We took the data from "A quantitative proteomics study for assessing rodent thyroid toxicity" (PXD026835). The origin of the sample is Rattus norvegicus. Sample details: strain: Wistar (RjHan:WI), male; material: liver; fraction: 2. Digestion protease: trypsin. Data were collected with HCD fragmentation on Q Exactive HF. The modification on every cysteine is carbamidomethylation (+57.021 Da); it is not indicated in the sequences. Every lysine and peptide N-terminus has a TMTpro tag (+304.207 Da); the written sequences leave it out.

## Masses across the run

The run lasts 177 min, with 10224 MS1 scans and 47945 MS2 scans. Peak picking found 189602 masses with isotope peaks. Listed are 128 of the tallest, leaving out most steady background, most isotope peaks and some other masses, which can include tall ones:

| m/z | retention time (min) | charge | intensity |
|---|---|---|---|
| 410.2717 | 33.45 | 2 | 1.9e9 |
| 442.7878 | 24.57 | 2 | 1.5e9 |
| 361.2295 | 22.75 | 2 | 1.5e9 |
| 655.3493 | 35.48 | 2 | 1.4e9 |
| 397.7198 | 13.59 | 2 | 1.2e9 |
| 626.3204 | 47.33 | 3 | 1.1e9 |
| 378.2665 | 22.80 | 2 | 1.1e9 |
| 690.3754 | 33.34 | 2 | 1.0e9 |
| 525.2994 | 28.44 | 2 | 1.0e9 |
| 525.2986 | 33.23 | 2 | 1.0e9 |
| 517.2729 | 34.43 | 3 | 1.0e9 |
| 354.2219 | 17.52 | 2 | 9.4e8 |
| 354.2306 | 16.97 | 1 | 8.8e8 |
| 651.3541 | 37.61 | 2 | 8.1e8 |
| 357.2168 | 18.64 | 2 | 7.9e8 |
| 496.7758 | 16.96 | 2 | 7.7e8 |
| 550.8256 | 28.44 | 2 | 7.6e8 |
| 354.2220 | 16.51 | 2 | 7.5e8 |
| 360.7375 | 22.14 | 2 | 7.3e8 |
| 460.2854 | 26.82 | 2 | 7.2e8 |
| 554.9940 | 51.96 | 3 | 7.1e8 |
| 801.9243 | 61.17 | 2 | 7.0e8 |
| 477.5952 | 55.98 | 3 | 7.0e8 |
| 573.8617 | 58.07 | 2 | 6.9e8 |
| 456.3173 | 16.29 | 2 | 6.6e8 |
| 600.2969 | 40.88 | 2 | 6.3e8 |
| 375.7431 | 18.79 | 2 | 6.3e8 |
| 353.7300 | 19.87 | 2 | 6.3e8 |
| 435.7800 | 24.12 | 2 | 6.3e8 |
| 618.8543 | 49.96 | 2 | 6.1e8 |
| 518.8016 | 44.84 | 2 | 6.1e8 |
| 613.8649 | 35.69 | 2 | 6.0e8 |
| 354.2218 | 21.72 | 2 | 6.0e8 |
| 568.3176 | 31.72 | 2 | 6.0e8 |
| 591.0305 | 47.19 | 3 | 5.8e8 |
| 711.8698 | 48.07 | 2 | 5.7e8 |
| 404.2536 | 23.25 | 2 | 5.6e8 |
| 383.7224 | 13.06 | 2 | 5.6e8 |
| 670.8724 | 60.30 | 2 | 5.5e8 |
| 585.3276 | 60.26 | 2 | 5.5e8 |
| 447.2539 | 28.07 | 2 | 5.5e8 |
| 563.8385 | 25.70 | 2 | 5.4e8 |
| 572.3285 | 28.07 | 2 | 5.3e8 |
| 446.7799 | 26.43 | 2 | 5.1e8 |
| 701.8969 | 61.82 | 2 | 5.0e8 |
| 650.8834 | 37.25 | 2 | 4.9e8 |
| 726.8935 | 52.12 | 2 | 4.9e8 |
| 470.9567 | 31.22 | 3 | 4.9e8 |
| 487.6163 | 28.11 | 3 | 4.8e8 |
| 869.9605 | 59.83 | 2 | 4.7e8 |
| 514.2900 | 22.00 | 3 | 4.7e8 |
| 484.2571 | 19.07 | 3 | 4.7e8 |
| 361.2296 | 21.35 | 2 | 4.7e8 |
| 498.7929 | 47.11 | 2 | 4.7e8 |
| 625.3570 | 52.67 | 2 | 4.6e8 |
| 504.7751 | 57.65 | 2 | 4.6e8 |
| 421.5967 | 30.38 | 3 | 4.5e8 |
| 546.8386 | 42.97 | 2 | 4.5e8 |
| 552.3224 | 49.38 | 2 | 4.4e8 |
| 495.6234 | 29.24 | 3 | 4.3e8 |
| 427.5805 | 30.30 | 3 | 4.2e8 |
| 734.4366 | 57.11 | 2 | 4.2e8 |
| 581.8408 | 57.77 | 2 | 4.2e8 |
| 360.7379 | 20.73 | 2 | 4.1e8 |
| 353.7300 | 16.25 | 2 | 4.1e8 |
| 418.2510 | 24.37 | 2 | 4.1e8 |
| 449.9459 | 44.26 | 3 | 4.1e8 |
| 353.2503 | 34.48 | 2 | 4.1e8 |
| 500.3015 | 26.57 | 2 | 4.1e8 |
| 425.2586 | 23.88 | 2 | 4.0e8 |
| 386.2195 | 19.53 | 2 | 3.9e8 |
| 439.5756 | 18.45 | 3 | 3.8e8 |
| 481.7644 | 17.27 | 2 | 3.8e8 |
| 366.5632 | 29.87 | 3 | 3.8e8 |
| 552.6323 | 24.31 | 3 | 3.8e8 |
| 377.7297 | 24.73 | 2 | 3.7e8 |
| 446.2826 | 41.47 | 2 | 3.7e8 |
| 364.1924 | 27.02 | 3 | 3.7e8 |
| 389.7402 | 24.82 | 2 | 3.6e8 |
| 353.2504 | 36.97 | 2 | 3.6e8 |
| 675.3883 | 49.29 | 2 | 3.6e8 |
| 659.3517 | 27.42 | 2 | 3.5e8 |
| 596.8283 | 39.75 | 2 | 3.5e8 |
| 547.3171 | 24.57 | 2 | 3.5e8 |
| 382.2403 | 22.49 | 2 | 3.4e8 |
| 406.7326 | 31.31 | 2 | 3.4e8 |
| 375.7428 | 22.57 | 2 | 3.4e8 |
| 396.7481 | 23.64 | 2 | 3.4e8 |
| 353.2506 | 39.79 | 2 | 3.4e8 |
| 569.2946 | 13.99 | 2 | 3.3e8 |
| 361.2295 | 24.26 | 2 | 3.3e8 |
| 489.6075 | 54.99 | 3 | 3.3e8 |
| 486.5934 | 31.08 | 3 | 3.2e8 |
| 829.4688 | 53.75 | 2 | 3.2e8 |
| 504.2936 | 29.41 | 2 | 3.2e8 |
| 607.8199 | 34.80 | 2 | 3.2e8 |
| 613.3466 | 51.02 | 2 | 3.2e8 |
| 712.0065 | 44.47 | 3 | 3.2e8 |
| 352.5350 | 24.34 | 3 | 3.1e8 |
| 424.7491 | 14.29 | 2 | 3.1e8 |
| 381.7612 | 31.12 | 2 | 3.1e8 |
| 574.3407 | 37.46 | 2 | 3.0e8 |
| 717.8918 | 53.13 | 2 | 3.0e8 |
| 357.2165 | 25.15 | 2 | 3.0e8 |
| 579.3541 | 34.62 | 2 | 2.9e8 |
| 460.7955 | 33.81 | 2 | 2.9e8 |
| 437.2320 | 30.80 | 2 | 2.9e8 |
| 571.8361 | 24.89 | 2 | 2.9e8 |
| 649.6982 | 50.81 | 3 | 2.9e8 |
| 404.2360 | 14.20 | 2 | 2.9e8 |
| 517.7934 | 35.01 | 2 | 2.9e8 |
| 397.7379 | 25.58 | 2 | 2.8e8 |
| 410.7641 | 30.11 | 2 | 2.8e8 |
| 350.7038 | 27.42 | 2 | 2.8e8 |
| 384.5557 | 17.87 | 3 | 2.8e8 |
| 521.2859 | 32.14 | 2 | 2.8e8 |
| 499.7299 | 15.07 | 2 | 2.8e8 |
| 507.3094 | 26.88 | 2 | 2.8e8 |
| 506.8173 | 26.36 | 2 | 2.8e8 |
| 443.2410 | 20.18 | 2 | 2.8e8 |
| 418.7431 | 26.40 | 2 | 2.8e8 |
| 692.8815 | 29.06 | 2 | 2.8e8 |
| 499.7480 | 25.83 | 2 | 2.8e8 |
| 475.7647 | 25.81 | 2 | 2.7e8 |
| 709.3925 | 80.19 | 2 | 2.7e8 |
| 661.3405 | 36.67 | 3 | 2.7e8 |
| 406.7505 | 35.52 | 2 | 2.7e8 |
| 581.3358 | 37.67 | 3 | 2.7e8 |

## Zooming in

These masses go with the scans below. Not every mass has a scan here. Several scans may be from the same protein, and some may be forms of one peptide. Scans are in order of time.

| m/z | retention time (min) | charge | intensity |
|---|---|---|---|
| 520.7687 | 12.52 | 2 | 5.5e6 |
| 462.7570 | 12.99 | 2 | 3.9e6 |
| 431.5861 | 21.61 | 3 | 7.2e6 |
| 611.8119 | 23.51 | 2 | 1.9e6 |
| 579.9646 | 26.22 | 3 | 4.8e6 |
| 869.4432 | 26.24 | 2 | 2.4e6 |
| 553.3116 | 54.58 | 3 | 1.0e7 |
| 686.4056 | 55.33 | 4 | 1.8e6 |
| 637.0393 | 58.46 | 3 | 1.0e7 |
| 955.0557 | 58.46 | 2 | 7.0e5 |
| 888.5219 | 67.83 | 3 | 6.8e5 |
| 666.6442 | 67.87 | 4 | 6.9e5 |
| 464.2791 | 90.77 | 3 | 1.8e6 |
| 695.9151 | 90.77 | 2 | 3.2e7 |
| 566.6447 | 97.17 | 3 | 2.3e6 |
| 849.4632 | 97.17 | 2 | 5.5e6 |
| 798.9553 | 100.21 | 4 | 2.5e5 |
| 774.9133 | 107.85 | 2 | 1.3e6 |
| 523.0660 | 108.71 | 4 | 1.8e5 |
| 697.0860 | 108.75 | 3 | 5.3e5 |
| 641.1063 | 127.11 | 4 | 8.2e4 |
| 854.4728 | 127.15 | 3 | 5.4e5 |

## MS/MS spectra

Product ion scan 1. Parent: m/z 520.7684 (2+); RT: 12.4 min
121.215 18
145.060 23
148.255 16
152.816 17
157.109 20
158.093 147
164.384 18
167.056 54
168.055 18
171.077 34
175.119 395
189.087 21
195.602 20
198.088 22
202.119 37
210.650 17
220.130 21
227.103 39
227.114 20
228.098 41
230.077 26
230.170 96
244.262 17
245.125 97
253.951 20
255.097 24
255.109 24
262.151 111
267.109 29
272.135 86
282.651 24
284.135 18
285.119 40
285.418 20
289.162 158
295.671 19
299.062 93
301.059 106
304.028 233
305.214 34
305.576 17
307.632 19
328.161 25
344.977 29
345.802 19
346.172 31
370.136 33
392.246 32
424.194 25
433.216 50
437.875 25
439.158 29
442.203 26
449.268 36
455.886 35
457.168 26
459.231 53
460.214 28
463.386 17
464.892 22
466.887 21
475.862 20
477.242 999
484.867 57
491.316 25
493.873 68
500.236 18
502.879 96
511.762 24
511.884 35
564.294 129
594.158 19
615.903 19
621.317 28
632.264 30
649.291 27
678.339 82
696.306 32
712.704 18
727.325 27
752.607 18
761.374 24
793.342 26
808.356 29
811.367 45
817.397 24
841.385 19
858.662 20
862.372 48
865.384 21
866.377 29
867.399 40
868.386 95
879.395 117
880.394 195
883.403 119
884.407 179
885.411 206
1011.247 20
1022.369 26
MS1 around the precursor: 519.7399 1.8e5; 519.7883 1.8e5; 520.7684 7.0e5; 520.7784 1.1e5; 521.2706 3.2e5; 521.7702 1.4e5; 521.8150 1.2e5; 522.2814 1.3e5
Candidate peptides:
1. SGDGGTSR (prob. 99%)
Protein: Protein CDV3 homolog (Cdv3, Q5XIM5)
Interpreted peaks: 157.109 y(1)-H2O | 158.093 y(1)-NH3 | 175.119 y(1) | 230.077 int(GDG) | 245.125 y(2)-NH3 | 262.151 y(2) | 305.214 intact tag | 346.172 y(3)-NH3 | 392.246 b(1) | 449.268 b(2) | 459.231 y(5)-H2O | 460.214 y(5)-NH3 | 477.242 y(5) | 511.762 prec-H2O++ | 564.294 b(3) | 621.317 b(4) | 632.264 y(7)-NH3 | 649.291 y(7) | 678.339 b(5) | 761.374 b(6)-H2O

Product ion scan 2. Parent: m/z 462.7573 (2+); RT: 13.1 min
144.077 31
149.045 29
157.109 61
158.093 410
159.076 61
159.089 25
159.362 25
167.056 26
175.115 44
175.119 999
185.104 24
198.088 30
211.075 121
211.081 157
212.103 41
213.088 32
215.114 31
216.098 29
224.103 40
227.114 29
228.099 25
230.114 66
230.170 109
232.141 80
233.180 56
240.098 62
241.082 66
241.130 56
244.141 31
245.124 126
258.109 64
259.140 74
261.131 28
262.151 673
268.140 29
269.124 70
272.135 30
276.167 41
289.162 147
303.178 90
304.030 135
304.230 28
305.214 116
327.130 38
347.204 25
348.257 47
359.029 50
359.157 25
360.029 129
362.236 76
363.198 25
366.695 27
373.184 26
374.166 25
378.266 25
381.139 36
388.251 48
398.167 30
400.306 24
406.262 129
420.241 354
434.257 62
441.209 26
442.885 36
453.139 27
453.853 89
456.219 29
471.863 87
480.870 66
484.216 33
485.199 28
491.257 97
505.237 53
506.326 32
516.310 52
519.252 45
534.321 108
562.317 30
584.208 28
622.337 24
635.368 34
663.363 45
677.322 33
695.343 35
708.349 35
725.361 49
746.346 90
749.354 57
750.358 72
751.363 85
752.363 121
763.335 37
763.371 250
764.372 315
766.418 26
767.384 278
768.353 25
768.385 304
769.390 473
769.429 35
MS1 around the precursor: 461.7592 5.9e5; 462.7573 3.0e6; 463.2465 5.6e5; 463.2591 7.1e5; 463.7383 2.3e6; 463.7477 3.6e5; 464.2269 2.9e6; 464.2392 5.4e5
Candidate peptides: none found

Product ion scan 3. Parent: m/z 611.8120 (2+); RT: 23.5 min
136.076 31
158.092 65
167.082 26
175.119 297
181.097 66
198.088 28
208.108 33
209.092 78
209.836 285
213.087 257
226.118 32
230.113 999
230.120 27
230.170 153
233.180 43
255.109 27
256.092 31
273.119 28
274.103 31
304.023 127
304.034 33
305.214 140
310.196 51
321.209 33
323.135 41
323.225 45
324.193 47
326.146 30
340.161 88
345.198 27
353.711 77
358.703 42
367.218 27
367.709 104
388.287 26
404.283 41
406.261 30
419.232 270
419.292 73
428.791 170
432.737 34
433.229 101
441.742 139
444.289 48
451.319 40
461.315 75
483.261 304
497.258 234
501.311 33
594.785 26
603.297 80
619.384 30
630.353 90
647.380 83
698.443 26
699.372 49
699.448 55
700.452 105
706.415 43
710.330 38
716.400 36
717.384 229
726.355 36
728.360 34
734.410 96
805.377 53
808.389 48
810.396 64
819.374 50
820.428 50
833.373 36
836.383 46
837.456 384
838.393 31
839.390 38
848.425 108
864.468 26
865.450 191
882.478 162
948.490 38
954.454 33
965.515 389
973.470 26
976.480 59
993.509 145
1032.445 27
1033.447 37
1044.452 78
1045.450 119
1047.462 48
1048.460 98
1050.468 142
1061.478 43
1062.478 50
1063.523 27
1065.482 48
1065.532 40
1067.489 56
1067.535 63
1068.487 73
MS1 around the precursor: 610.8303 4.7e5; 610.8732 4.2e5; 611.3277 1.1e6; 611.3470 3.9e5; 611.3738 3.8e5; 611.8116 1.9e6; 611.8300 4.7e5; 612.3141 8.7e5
Candidate peptides:
1. RGESMQPN (prob. 95%)
Protein: Eukaryotic translation initiation factor 3 subunit G (Eif3g, Q5RK09)
Interpreted peaks: 213.087 y(2)-NH3 | 230.113 y(2) | 256.092 int(GES-H2O) | 274.103 int(GES) | 305.214 intact tag | 340.161 y(3)-H2O | 358.703 b(4)-H2O++ | 367.709 b(4)++ | 433.229 b(5)++ | 461.315 b(1) | 497.258 b(6)++ | 501.311 b(2)-NH3 | 603.297 prec-NH3++ | 619.384 a(3) | 630.353 b(3)-NH3 | 647.380 b(3) | 706.415 a(4) | 716.400 b(4)-H2O | 717.384 b(4)-NH3 | 734.410 b(4) | 837.456 a(5) | 848.425 b(5)-NH3 | 865.450 b(5) | 965.515 a(6) | 976.480 b(6)-NH3 | 993.509 b(6)

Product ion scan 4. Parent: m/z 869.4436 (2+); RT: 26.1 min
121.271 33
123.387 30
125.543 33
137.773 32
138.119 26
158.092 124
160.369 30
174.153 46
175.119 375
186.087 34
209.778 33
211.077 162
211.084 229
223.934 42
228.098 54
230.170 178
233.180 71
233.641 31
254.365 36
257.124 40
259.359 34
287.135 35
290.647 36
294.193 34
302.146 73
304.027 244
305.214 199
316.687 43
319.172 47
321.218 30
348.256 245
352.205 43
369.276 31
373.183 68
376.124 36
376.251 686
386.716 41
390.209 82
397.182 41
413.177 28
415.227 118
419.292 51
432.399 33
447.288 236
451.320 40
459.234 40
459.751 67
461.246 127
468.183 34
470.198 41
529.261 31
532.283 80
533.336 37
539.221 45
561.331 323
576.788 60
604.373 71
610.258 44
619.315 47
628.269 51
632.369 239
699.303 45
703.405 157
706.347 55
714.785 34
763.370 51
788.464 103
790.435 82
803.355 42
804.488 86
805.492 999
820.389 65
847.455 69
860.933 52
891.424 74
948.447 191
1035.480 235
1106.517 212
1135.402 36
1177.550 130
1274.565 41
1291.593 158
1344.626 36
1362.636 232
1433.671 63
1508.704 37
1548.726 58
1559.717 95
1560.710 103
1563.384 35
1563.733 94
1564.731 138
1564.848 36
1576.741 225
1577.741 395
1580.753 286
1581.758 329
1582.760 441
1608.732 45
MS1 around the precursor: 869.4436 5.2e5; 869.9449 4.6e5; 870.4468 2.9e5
Candidate peptides:
1. AANAASGAGGSSAAAGSR (prob. 99%)
Protein: Protein CDV3 homolog (Cdv3, Q5XIM5)
Interpreted peaks: 158.092 y(1)-NH3 | 175.119 y(1) | 186.087 int(AN) | 257.124 int(ANA) | 287.135 int(AASG) | 302.146 y(3)-NH3 | 305.214 intact tag | 319.172 y(3) | 348.256 a(1) | 373.183 y(4)-NH3 | 376.251 b(1) | 390.209 y(4) | 419.292 a(2) | 447.288 b(2) | 461.246 y(5) | 532.283 y(6) | 533.336 a(3) | 561.331 b(3) | 604.373 a(4) | 619.315 y(7) | 632.369 b(4) | 703.405 b(5) | 706.347 y(8) | 763.370 y(9) | 790.435 b(6) | 803.355 y(10)-NH3 | 820.389 y(10) | 847.455 b(7) | 860.933 prec-NH3++ | 891.424 y(11) | 948.447 y(12) | 1035.480 y(13) | 1106.517 y(14) | 1177.550 y(15) | 1274.565 y(16)-NH3 | 1291.593 y(16) | 1344.626 y(17)-H2O | 1362.636 y(17)

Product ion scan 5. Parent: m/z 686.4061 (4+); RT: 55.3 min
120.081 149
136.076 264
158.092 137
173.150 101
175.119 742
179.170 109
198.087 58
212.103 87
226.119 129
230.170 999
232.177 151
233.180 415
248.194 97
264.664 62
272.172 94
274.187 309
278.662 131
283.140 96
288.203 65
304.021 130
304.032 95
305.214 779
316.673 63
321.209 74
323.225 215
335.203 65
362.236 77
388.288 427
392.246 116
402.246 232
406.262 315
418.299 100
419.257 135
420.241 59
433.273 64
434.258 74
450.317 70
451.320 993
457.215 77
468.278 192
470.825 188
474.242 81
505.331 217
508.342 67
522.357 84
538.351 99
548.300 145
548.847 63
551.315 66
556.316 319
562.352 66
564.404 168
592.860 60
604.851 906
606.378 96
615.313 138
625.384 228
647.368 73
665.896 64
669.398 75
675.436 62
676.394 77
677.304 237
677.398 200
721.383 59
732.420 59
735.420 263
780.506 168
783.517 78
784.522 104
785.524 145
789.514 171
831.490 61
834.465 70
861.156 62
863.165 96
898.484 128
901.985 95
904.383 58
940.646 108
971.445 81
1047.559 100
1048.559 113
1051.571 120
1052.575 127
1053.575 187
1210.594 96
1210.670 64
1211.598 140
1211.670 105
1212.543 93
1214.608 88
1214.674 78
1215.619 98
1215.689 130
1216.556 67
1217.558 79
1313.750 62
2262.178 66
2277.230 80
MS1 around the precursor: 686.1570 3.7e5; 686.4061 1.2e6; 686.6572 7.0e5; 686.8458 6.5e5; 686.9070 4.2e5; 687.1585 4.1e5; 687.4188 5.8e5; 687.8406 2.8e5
Candidate peptides:
1. TVTEYKVEEDGKK (prob. 99%)
Protein: Eukaryotic translation initiation factor 3 subunit G (Eif3g, Q5RK09)
Interpreted peaks: 136.076 imm Y | 305.214 intact tag | 406.262 b(1) | 451.320 y(1) | 470.825 y(3)++ | 505.331 b(2) | 592.860 y(5)++ | 606.378 b(3) | 665.896 b(6)++ | 735.420 b(4) | 898.484 b(5) | 901.985 b(10)++ | 940.646 y(3) | 1313.750 y(6)

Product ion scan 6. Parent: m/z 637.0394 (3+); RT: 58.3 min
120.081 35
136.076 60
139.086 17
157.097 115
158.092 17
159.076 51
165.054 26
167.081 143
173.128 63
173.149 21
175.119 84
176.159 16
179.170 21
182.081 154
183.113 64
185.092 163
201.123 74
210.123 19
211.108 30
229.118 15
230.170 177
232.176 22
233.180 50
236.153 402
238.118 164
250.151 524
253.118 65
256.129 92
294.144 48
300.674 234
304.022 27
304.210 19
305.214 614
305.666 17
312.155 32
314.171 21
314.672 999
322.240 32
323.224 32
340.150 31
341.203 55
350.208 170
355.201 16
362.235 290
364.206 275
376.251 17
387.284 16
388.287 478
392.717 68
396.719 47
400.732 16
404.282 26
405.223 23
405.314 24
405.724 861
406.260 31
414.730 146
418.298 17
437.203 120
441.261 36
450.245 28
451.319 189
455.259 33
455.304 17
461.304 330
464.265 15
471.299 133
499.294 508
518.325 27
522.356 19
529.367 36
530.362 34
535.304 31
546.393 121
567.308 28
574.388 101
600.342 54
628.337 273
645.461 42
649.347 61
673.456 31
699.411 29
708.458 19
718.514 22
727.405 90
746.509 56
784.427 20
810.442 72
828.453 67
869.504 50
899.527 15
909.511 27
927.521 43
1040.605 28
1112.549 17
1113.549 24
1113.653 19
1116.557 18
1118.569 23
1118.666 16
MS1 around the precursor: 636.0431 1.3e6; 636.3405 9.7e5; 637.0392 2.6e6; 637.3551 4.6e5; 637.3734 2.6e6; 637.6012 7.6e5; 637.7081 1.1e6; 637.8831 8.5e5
Candidate peptides:
1. GHEVTVLKPSAY (prob. 99%)
Protein: UDP-glucuronosyltransferase 2B17 (Ugt2b17, P08542) (or a close relative)
Interpreted peaks: 136.076 imm Y | 157.097 int(PS-CO) | 159.076 int(SA) | 167.081 int(PS-H2O) | 173.128 int(VT-CO) | 182.081 y(1) | 183.113 int(VT-H2O) | 185.092 int(PS) | 201.123 int(VT) | 211.108 int(EV-H2O) | 229.118 int(EV) | 238.118 int(PSA-H2O) | 250.151 b(2)++ | 253.118 y(2) | 256.129 int(PSA) | 305.214 intact tag | 305.666 b(3)-H2O++ | 314.672 b(3)++ | 340.150 y(3) | 355.201 b(4)-H2O++ | 362.235 b(1) | 364.206 b(4)++ | 405.724 b(5)-H2O++ | 414.730 b(5)++ | 437.203 y(4) | 455.259 b(6)-H2O++ | 464.265 b(6)++ | 471.299 a(2) | 499.294 b(2) | 530.362 int(KP) | 546.393 int(LK) | 600.342 a(3) | 628.337 b(3) | 645.461 int(VLK) | 699.411 a(4) | 727.405 b(4) | 746.509 int(TVLK) | 810.442 b(5)-H2O | 828.453 b(5) | 869.504 y(5) | 899.527 a(6) | 909.511 b(6)-H2O | 927.521 b(6) | 1040.605 b(7)

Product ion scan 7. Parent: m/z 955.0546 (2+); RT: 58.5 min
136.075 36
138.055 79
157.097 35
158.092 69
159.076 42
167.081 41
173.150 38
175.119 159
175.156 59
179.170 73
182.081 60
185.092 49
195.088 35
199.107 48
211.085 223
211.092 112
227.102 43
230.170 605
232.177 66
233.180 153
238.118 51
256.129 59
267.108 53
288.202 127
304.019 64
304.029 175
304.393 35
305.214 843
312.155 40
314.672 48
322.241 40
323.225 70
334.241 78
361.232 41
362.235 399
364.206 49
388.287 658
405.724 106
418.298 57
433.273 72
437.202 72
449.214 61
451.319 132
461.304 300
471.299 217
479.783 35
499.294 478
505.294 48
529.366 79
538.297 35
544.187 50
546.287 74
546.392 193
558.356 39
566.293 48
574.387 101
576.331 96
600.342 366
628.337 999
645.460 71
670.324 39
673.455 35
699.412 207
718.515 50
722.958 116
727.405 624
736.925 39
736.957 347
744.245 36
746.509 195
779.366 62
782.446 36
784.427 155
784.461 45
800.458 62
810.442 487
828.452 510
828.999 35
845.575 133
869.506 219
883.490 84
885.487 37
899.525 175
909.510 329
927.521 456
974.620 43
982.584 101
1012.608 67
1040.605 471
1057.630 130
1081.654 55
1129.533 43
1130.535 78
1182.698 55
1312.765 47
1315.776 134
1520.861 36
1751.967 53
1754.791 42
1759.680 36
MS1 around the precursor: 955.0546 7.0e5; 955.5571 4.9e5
The same neutral mass as scan 6, at another charge and at about the same time. Recurring here: that scan's b(3), b(4), b(5), b(6), b(7), y(1), y(4) and y(5).
Candidate peptides:
1. GHEVTVLKPSAY (prob. 99%)
Protein: UDP-glucuronosyltransferase 2B17 (Ugt2b17, P08542) (or a close relative)
Interpreted peaks: 136.075 imm Y | 157.097 int(PS-CO) | 159.076 int(SA) | 167.081 int(PS-H2O) | 182.081 y(1) | 185.092 int(PS) | 238.118 int(PSA-H2O) | 256.129 int(PSA) | 267.108 int(HE) | 305.214 intact tag | 334.241 a(1) | 362.235 b(1) | 437.202 y(4) | 471.299 a(2) | 499.294 b(2) | 546.392 int(LK) | 600.342 a(3) | 628.337 b(3) | 645.460 int(VLK) | 699.412 a(4) | 727.405 b(4) | 736.957 b(8)++ | 746.509 int(TVLK) | 800.458 a(5) | 810.442 b(5)-H2O | 828.452 b(5) | 828.999 b(10)++ | 869.506 y(5) | 899.525 a(6) | 909.510 b(6)-H2O | 927.521 b(6) | 982.584 y(6) | 1012.608 a(7) | 1040.605 b(7) | 1081.654 y(7) | 1182.698 y(8)

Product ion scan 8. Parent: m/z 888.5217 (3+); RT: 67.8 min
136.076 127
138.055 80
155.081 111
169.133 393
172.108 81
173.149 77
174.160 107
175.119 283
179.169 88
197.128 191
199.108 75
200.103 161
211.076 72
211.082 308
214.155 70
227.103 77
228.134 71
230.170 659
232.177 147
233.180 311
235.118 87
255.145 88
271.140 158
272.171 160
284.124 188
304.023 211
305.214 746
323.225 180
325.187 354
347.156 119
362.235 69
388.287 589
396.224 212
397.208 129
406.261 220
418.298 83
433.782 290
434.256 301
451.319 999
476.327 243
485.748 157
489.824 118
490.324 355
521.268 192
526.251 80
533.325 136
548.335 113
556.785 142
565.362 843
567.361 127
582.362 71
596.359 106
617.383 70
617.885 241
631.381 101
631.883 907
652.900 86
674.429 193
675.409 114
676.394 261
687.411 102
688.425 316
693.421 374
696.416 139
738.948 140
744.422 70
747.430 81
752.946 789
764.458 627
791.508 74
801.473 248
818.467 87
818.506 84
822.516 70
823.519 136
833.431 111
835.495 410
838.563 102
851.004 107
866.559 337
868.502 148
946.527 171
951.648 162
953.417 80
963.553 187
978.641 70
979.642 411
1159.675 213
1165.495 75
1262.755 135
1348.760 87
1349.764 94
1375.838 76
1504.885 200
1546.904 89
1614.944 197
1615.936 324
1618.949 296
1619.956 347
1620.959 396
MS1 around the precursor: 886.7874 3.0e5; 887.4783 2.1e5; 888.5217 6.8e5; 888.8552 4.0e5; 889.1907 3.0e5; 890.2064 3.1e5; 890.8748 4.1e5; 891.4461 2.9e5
Candidate peptides:
1. EKLPGELEPVQAAQNK (prob. 99%)
Protein: Eukaryotic translation initiation factor 3 subunit G (Eif3g, Q5RK09)
Interpreted peaks: 155.081 int(PG) | 169.133 int(PV-CO) | 172.108 int(QA-CO) | 197.128 int(PV) | 199.108 int(EP-CO) | 200.103 int(QA) | 227.103 int(EP) | 228.134 int(VQ) | 271.140 int(QAA) | 284.124 int(PGE) | 305.214 intact tag | 325.187 int(PVQ) | 396.224 int(PVQA) | 397.208 int(LPGE) | 406.261 a(1) | 433.782 b(2)++ | 434.256 b(1) | 451.319 y(1) | 490.324 b(3)++ | 526.251 int(PGELE) | 548.335 y(2)-NH3 | 565.362 y(2) | 567.361 b(5)++ | 631.883 b(6)++ | 675.409 y(3)-H2O | 676.394 y(3)-NH3 | 688.425 b(7)++ | 693.421 y(3) | 747.430 y(4)-NH3 | 752.946 b(8)++ | 764.458 y(4) | 801.473 b(9)++ | 818.467 y(5)-NH3 | 835.495 y(5) | 838.563 a(2) | 851.004 b(10)++ | 866.559 b(2) | 946.527 y(6)-NH3 | 951.648 a(3) | 963.553 y(6) | 979.642 b(3) | 1159.675 y(8) | 1262.755 b(6) | 1375.838 b(7) | 1504.885 b(8)

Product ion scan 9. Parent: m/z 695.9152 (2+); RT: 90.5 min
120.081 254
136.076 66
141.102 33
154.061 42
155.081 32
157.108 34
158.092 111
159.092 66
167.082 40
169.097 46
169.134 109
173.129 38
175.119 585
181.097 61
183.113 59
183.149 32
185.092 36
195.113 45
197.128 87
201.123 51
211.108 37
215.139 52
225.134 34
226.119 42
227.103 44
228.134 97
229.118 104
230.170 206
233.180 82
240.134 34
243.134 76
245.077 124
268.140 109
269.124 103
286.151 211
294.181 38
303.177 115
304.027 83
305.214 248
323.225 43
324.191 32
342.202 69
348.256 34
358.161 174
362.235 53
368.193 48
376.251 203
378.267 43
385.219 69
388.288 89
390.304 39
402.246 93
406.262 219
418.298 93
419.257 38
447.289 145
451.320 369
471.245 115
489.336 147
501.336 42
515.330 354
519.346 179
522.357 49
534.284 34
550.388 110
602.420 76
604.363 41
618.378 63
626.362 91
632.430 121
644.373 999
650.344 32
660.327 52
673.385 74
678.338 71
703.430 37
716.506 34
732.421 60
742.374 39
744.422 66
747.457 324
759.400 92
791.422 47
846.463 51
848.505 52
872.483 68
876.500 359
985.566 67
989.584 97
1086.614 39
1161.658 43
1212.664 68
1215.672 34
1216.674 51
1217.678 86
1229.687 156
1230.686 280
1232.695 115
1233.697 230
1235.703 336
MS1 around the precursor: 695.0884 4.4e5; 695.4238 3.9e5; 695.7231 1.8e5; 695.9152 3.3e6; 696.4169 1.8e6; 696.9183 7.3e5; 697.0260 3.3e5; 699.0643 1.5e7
Candidate peptides:
1. TILDELVQR (prob. 99%)
Protein: UDP-glucuronosyltransferase 2B17 (Ugt2b17, P08542) (or a close relative)
Interpreted peaks: 157.108 y(1)-H2O | 158.092 y(1)-NH3 | 175.119 y(1) | 286.151 y(2)-NH3 | 303.177 y(2) | 305.214 intact tag | 342.202 int(ILD) | 358.161 int(LDE) | 378.267 a(1) | 385.219 y(3)-NH3 | 402.246 y(3) | 406.262 b(1) | 471.245 int(ILDE) | 501.336 b(2)-H2O | 515.330 y(4) | 519.346 b(2) | 626.362 y(5)-H2O | 632.430 b(3) | 644.373 y(5) | 742.374 y(6)-NH3 | 747.457 b(4) | 759.400 y(6) | 848.505 a(5) | 872.483 y(7) | 876.500 b(5) | 985.566 y(8) | 989.584 b(6)

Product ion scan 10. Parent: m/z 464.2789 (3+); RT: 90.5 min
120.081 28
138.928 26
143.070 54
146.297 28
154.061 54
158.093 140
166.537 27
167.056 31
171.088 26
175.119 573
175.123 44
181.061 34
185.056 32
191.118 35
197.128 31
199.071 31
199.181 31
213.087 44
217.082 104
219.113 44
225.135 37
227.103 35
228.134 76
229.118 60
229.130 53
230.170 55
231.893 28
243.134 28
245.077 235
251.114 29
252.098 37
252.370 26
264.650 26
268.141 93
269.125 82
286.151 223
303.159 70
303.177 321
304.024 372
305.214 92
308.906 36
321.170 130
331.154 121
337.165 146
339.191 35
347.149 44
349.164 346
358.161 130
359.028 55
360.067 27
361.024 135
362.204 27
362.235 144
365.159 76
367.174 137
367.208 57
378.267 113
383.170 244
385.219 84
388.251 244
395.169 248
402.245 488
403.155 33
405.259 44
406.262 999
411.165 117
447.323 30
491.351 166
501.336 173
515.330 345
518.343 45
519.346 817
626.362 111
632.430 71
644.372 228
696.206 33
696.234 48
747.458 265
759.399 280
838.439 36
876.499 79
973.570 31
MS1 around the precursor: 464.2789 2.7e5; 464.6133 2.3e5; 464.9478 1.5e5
The same neutral mass as scan 9, at another charge and at about the same time. Shared peaks include that scan's b(4), b(5), y(1), y(2), y(3), y(4), y(5) and y(6).
Candidate peptides:
1. TILDELVQR (prob. 99%)
Protein: UDP-glucuronosyltransferase 2B17 (Ugt2b17, P08542) (or a close relative)
Interpreted peaks: 158.093 y(1)-NH3 | 175.119 y(1) | 217.082 int(DE-CO) | 228.134 int(VQ) | 229.118 int(LD) | 243.134 int(EL) | 245.077 int(DE) | 286.151 y(2)-NH3 | 303.177 y(2) | 305.214 intact tag | 358.161 int(LDE) | 378.267 a(1) | 385.219 y(3)-NH3 | 402.245 y(3) | 406.262 b(1) | 491.351 a(2) | 501.336 b(2)-H2O | 515.330 y(4) | 519.346 b(2) | 626.362 y(5)-H2O | 632.430 b(3) | 644.372 y(5) | 747.458 b(4) | 759.399 y(6) | 876.499 b(5)

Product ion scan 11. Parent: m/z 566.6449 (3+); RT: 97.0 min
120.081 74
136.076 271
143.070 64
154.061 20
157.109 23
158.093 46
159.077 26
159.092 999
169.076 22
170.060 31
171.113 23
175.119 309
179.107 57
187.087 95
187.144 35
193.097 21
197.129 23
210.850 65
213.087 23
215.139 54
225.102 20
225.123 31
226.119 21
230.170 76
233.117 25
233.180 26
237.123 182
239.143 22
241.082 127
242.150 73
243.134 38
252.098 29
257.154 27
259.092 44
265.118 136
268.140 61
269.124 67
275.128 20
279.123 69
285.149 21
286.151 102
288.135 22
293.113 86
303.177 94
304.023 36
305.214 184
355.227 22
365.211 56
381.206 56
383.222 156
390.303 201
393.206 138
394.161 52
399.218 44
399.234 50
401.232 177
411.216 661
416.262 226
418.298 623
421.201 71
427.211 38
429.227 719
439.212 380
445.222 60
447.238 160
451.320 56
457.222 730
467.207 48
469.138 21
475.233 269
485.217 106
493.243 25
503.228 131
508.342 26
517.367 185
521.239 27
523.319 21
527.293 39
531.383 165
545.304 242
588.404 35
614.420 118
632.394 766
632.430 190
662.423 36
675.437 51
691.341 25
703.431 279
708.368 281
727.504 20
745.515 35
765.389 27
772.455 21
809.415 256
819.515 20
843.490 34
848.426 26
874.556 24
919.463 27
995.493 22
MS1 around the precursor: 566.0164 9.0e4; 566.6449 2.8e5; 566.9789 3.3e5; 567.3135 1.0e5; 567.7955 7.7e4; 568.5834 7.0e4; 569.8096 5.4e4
Candidate peptides:
1. LVDAWTYELQR (prob. 99%)
Protein: a variant or close relative of UDP-glucuronosyltransferase 2B17 (Ugt2b17, P08542)
Interpreted peaks: 136.076 imm Y | 157.109 y(1)-H2O | 158.093 y(1)-NH3 | 159.092 imm W | 175.119 y(1) | 215.139 int(EL-CO) | 225.123 int(EL-H2O) | 237.123 int(TY-CO) | 242.150 int(LQ) | 243.134 int(EL) | 265.118 int(TY) | 286.151 y(2)-NH3 | 288.135 int(WT) | 293.113 int(YE) | 303.177 y(2) | 305.214 intact tag | 390.303 a(1) | 394.161 int(TYE) | 399.234 y(3)-NH3 | 416.262 y(3) | 418.298 b(1) | 517.367 b(2) | 527.293 y(4)-H2O | 545.304 y(4) | 632.394 b(3) | 675.437 a(4) | 691.341 y(5)-NH3 | 703.431 b(4) | 708.368 y(5) | 809.415 y(6) | 995.493 y(7)

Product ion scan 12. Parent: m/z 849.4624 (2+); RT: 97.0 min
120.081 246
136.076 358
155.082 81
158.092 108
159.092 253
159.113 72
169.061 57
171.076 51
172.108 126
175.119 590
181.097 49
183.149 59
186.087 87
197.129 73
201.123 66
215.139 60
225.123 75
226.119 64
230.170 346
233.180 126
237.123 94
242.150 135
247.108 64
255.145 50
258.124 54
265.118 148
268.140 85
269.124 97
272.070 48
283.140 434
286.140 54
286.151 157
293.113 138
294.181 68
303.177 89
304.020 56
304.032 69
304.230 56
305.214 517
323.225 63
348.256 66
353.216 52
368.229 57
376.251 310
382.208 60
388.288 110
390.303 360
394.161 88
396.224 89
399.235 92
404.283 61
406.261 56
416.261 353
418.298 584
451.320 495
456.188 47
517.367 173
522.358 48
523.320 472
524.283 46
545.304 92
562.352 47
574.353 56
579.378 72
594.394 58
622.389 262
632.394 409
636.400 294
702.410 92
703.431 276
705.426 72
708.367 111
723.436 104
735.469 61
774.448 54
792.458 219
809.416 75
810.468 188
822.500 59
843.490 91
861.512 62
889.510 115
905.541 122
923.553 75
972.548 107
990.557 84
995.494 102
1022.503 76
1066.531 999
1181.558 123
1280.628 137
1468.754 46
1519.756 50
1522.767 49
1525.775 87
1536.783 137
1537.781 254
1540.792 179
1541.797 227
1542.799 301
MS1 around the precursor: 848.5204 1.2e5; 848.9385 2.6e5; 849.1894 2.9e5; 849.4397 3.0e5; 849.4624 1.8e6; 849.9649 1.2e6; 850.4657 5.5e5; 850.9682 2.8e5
Same neutral mass as scan 11, at another charge and at about the same time. The peaks in common include that scan's b(4), y(1), y(2), y(3), y(4), y(5), y(6) and y(7).
Candidate peptides:
1. LVDAWTYELQR (prob. 99%)
Protein: a variant or close relative of UDP-glucuronosyltransferase 2B17 (Ugt2b17, P08542)
Interpreted peaks: 136.076 imm Y | 158.092 y(1)-NH3 | 159.092 imm W | 175.119 y(1) | 286.140 int(VDA) | 286.151 y(2)-NH3 | 303.177 y(2) | 305.214 intact tag | 390.303 a(1) | 394.161 int(TYE) | 399.235 y(3)-NH3 | 416.261 y(3) | 418.298 b(1) | 517.367 b(2) | 545.304 y(4) | 632.394 b(3) | 703.431 b(4) | 708.367 y(5) | 809.416 y(6) | 861.512 a(5) | 889.510 b(5) | 972.548 b(6)-H2O | 990.557 b(6) | 995.494 y(7) | 1066.531 y(8) | 1181.558 y(9) | 1280.628 y(10)

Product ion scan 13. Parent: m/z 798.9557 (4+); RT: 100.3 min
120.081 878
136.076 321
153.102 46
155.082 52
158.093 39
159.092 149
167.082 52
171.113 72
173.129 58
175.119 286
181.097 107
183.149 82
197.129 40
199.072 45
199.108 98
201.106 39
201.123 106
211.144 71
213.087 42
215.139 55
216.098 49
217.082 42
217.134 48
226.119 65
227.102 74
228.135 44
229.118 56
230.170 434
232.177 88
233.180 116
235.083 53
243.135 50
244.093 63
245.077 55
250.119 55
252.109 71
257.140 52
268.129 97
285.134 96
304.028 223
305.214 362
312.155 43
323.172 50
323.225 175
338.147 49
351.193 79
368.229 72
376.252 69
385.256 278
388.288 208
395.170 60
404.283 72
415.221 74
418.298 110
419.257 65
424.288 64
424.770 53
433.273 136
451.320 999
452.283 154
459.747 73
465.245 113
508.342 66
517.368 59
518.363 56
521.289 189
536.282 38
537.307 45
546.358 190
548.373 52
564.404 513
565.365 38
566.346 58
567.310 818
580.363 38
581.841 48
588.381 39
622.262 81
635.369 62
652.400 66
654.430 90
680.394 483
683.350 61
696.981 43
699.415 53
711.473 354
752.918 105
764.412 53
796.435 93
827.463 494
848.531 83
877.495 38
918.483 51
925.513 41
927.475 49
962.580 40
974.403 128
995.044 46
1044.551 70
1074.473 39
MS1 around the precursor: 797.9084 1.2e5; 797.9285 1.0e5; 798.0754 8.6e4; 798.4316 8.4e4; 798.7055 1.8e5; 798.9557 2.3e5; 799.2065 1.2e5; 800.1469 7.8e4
Candidate peptides:
1. FELFPTSVSKDELQNHFIK via the M+1 peak (prob. 75%)
Protein: a variant or close relative of UDP-glucuronosyltransferase 2B17 (Ugt2b17, P08542), if the peptide is right
Interpreted peaks: 120.081 imm F | 305.214 intact tag | 424.288 a(1) | 424.770 y(4)++ | 451.320 y(1) | 452.283 b(1) | 537.307 y(6)-NH3++ | 564.404 y(2) | 635.369 int(SKD) | 711.473 y(3) | 764.412 int(SKDE) | 848.531 y(4) | 962.580 y(5) | 995.044 b(12)++

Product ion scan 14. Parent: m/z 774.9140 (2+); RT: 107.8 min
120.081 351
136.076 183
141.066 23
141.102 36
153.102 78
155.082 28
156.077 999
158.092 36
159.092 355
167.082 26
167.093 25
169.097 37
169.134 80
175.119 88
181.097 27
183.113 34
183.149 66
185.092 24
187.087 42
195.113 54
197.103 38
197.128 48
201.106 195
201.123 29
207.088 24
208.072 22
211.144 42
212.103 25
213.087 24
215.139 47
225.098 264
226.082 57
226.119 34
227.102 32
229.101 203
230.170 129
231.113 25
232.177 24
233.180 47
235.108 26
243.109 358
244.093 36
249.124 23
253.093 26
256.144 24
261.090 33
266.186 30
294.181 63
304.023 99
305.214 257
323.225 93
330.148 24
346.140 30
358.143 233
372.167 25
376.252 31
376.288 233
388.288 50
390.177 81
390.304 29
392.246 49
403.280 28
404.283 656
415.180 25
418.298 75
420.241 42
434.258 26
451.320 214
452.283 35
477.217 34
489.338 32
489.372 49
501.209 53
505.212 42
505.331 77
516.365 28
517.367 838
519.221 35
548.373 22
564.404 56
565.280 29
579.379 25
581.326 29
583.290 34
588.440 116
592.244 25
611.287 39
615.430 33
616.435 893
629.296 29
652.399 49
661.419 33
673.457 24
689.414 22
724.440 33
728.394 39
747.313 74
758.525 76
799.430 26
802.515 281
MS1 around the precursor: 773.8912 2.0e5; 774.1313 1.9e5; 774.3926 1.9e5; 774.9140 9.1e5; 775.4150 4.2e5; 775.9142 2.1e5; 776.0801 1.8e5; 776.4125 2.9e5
Candidate peptides:
1. VLVWPMEFSH (prob. 99%)
Protein: UDP-glucuronosyltransferase 2B17 (Ugt2b17, P08542) (or a close relative)
Interpreted peaks: 120.081 imm F | 156.077 y(1) | 159.092 imm W | 201.106 int(PM-CO) | 225.098 y(2)-H2O | 229.101 int(PM) | 235.108 int(FS) | 243.109 y(2) | 261.090 int(ME) | 305.214 intact tag | 358.143 int(PME) | 372.167 y(3)-H2O | 376.288 a(1) | 390.177 y(3) | 404.283 b(1) | 415.180 int(WPM) | 489.372 a(2) | 501.209 y(4)-H2O | 505.212 int(PMEF) | 517.367 b(2) | 519.221 y(4) | 588.440 a(3) | 592.244 int(PMEFS) | 616.435 b(3) | 747.313 y(6) | 802.515 b(4)

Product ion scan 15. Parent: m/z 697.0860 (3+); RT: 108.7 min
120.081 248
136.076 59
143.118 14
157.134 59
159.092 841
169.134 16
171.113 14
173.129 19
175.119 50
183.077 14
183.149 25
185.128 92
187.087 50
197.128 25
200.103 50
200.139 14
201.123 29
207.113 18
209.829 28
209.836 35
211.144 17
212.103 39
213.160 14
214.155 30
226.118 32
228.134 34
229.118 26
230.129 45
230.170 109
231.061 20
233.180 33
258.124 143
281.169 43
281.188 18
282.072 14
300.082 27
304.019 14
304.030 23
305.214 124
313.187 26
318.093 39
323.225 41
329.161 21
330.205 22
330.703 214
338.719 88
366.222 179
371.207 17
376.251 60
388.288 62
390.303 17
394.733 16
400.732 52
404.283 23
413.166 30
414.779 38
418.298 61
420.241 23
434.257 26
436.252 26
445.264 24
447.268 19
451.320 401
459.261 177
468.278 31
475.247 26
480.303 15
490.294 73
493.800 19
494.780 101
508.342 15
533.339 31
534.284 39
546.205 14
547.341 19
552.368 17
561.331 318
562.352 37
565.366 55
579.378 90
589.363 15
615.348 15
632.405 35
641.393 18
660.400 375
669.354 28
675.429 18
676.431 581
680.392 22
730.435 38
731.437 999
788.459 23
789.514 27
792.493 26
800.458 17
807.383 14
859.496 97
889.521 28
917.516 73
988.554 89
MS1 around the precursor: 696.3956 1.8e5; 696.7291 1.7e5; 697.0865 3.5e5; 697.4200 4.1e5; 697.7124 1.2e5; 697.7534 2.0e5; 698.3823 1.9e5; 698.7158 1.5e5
Candidate peptides:
1. ANAVAWALAQIPQK (prob. 99%)
Protein: a variant or close relative of UDP-glucuronosyltransferase 2B17 (Ugt2b17, P08542)
Interpreted peaks: 143.118 int(AV-CO) | 157.134 int(AL-CO) | 159.092 imm W | 171.113 int(AV) | 183.149 int(IP-CO) | 185.128 int(AL) | 200.103 int(AQ) | 211.144 int(IP) | 226.118 int(PQ) | 230.129 int(AW-CO) | 258.124 int(AW) | 305.214 intact tag | 313.187 int(LAQ) | 329.161 int(AWA) | 330.205 y(3)-NH3++ | 338.719 y(3)++ | 371.207 int(WAL) | 376.251 b(1) | 451.320 y(1) | 490.294 b(2) | 533.339 a(3) | 561.331 b(3) | 562.352 y(2)-NH3 | 579.378 y(2) | 632.405 a(4) | 660.400 b(4) | 676.431 y(3) | 731.437 b(5) | 789.514 y(4) | 889.521 a(6) | 917.516 b(6) | 988.554 b(7)

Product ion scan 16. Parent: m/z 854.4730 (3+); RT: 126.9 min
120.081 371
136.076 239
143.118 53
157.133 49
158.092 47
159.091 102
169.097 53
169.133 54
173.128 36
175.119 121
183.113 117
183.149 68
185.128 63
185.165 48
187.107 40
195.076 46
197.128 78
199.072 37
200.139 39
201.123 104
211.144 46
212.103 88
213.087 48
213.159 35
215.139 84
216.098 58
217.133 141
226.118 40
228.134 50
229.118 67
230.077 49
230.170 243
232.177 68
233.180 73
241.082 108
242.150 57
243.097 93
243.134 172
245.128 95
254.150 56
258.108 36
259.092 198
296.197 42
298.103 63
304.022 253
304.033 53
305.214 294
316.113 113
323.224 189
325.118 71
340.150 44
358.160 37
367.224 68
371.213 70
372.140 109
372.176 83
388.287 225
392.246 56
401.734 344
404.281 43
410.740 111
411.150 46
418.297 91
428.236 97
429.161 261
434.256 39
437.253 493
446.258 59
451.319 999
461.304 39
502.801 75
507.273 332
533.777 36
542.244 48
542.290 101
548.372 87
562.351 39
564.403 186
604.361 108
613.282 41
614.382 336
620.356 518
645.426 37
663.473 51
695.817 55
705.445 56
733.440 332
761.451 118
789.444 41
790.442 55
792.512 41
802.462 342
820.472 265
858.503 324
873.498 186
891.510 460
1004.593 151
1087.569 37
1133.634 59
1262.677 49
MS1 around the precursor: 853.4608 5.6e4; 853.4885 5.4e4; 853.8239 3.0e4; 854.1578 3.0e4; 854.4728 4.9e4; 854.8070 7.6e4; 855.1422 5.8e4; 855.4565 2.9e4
Candidate peptides:
1. SDLLSALEEVIDNPFYK (prob. 99%)
Protein: a variant or close relative of UDP-glucuronosyltransferase 2B17 (Ugt2b17, P08542)
Interpreted peaks: 120.081 imm F | 136.076 imm Y | 157.133 int(AL-CO) | 173.128 int(LS-CO) | 183.113 int(LS-H2O) | 185.128 int(AL) | 185.165 int(VI-CO) | 201.123 int(LS) | 212.103 int(NP) | 213.159 int(VI) | 215.139 int(LE-CO) | 217.133 int(PF-CO) | 229.118 int(DL) | 230.077 int(DN) | 241.082 int(EE-H2O) | 243.134 int(LE) | 245.128 int(PF) | 259.092 int(EE) | 305.214 intact tag | 340.150 int(EEV-H2O) | 358.160 int(EEV) | 372.176 int(LEE) | 392.246 b(1) | 451.319 y(1) | 507.273 b(2) | 614.382 y(2) | 620.356 b(3) | 705.445 a(4) | 733.440 b(4) | 761.451 y(3) | 802.462 b(5)-H2O | 820.472 b(5) | 858.503 y(4) | 873.498 b(6)-H2O | 891.510 b(6) | 1004.593 b(7) | 1087.569 y(6) | 1133.634 b(8) | 1262.677 b(9)

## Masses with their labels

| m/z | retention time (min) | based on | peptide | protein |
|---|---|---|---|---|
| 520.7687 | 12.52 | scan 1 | SGDGGTSR | Cdv3 |
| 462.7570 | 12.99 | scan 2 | unlabelled | - |
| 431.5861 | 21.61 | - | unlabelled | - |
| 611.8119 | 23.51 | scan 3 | RGESMQPN | Eif3g |
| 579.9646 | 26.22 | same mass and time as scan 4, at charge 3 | AANAASGAGGSSAAAGSR | Cdv3 |
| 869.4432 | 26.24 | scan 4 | AANAASGAGGSSAAAGSR | Cdv3 |
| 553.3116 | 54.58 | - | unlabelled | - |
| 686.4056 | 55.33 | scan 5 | TVTEYKVEEDGKK | Eif3g |
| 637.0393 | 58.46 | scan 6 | GHEVTVLKPSAY | Ugt2b17 (or a close relative) |
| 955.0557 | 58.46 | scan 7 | GHEVTVLKPSAY | Ugt2b17 (or a close relative) |
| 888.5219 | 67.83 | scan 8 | EKLPGELEPVQAAQNK | Eif3g |
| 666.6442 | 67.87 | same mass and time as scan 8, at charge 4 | EKLPGELEPVQAAQNK | Eif3g |
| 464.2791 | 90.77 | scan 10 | TILDELVQR | Ugt2b17 (or a close relative) |
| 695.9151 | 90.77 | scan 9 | TILDELVQR | Ugt2b17 (or a close relative) |
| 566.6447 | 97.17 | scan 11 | LVDAWTYELQR | a variant or close relative of Ugt2b17 |
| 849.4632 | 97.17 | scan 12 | LVDAWTYELQR | a variant or close relative of Ugt2b17 |
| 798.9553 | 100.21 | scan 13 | FELFPTSVSKDELQNHFIK via the M+1 peak (uncertain) | a variant or close relative of Ugt2b17, if the peptide is right |
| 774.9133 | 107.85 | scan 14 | VLVWPMEFSH | Ugt2b17 (or a close relative) |
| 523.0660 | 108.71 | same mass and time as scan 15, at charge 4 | ANAVAWALAQIPQK | a variant or close relative of Ugt2b17 |
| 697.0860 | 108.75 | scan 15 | ANAVAWALAQIPQK | a variant or close relative of Ugt2b17 |
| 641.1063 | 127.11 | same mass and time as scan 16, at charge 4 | SDLLSALEEVIDNPFYK | a variant or close relative of Ugt2b17 |
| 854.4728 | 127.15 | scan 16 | SDLLSALEEVIDNPFYK | a variant or close relative of Ugt2b17 |

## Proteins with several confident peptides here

- Scans 1 and 4: 2 peptides of Protein CDV3 homolog (Cdv3, Q5XIM5). These scans cover residues 28-45 and 82-89 of its 236 residues.
- Scans 3, 5 and 8: 3 peptides of Eukaryotic translation initiation factor 3 subunit G (Eif3g, Q5RK09). These scans cover residues 66-78, 194-209 and 225-232 of its 320 residues.
- Scans 6, 7, 9, 10, 11, 12, 14, 15 and 16: 6 peptides of UDP-glucuronosyltransferase 2B17 (Ugt2b17, P08542) or of its close relatives. Scan 13 may belong here too.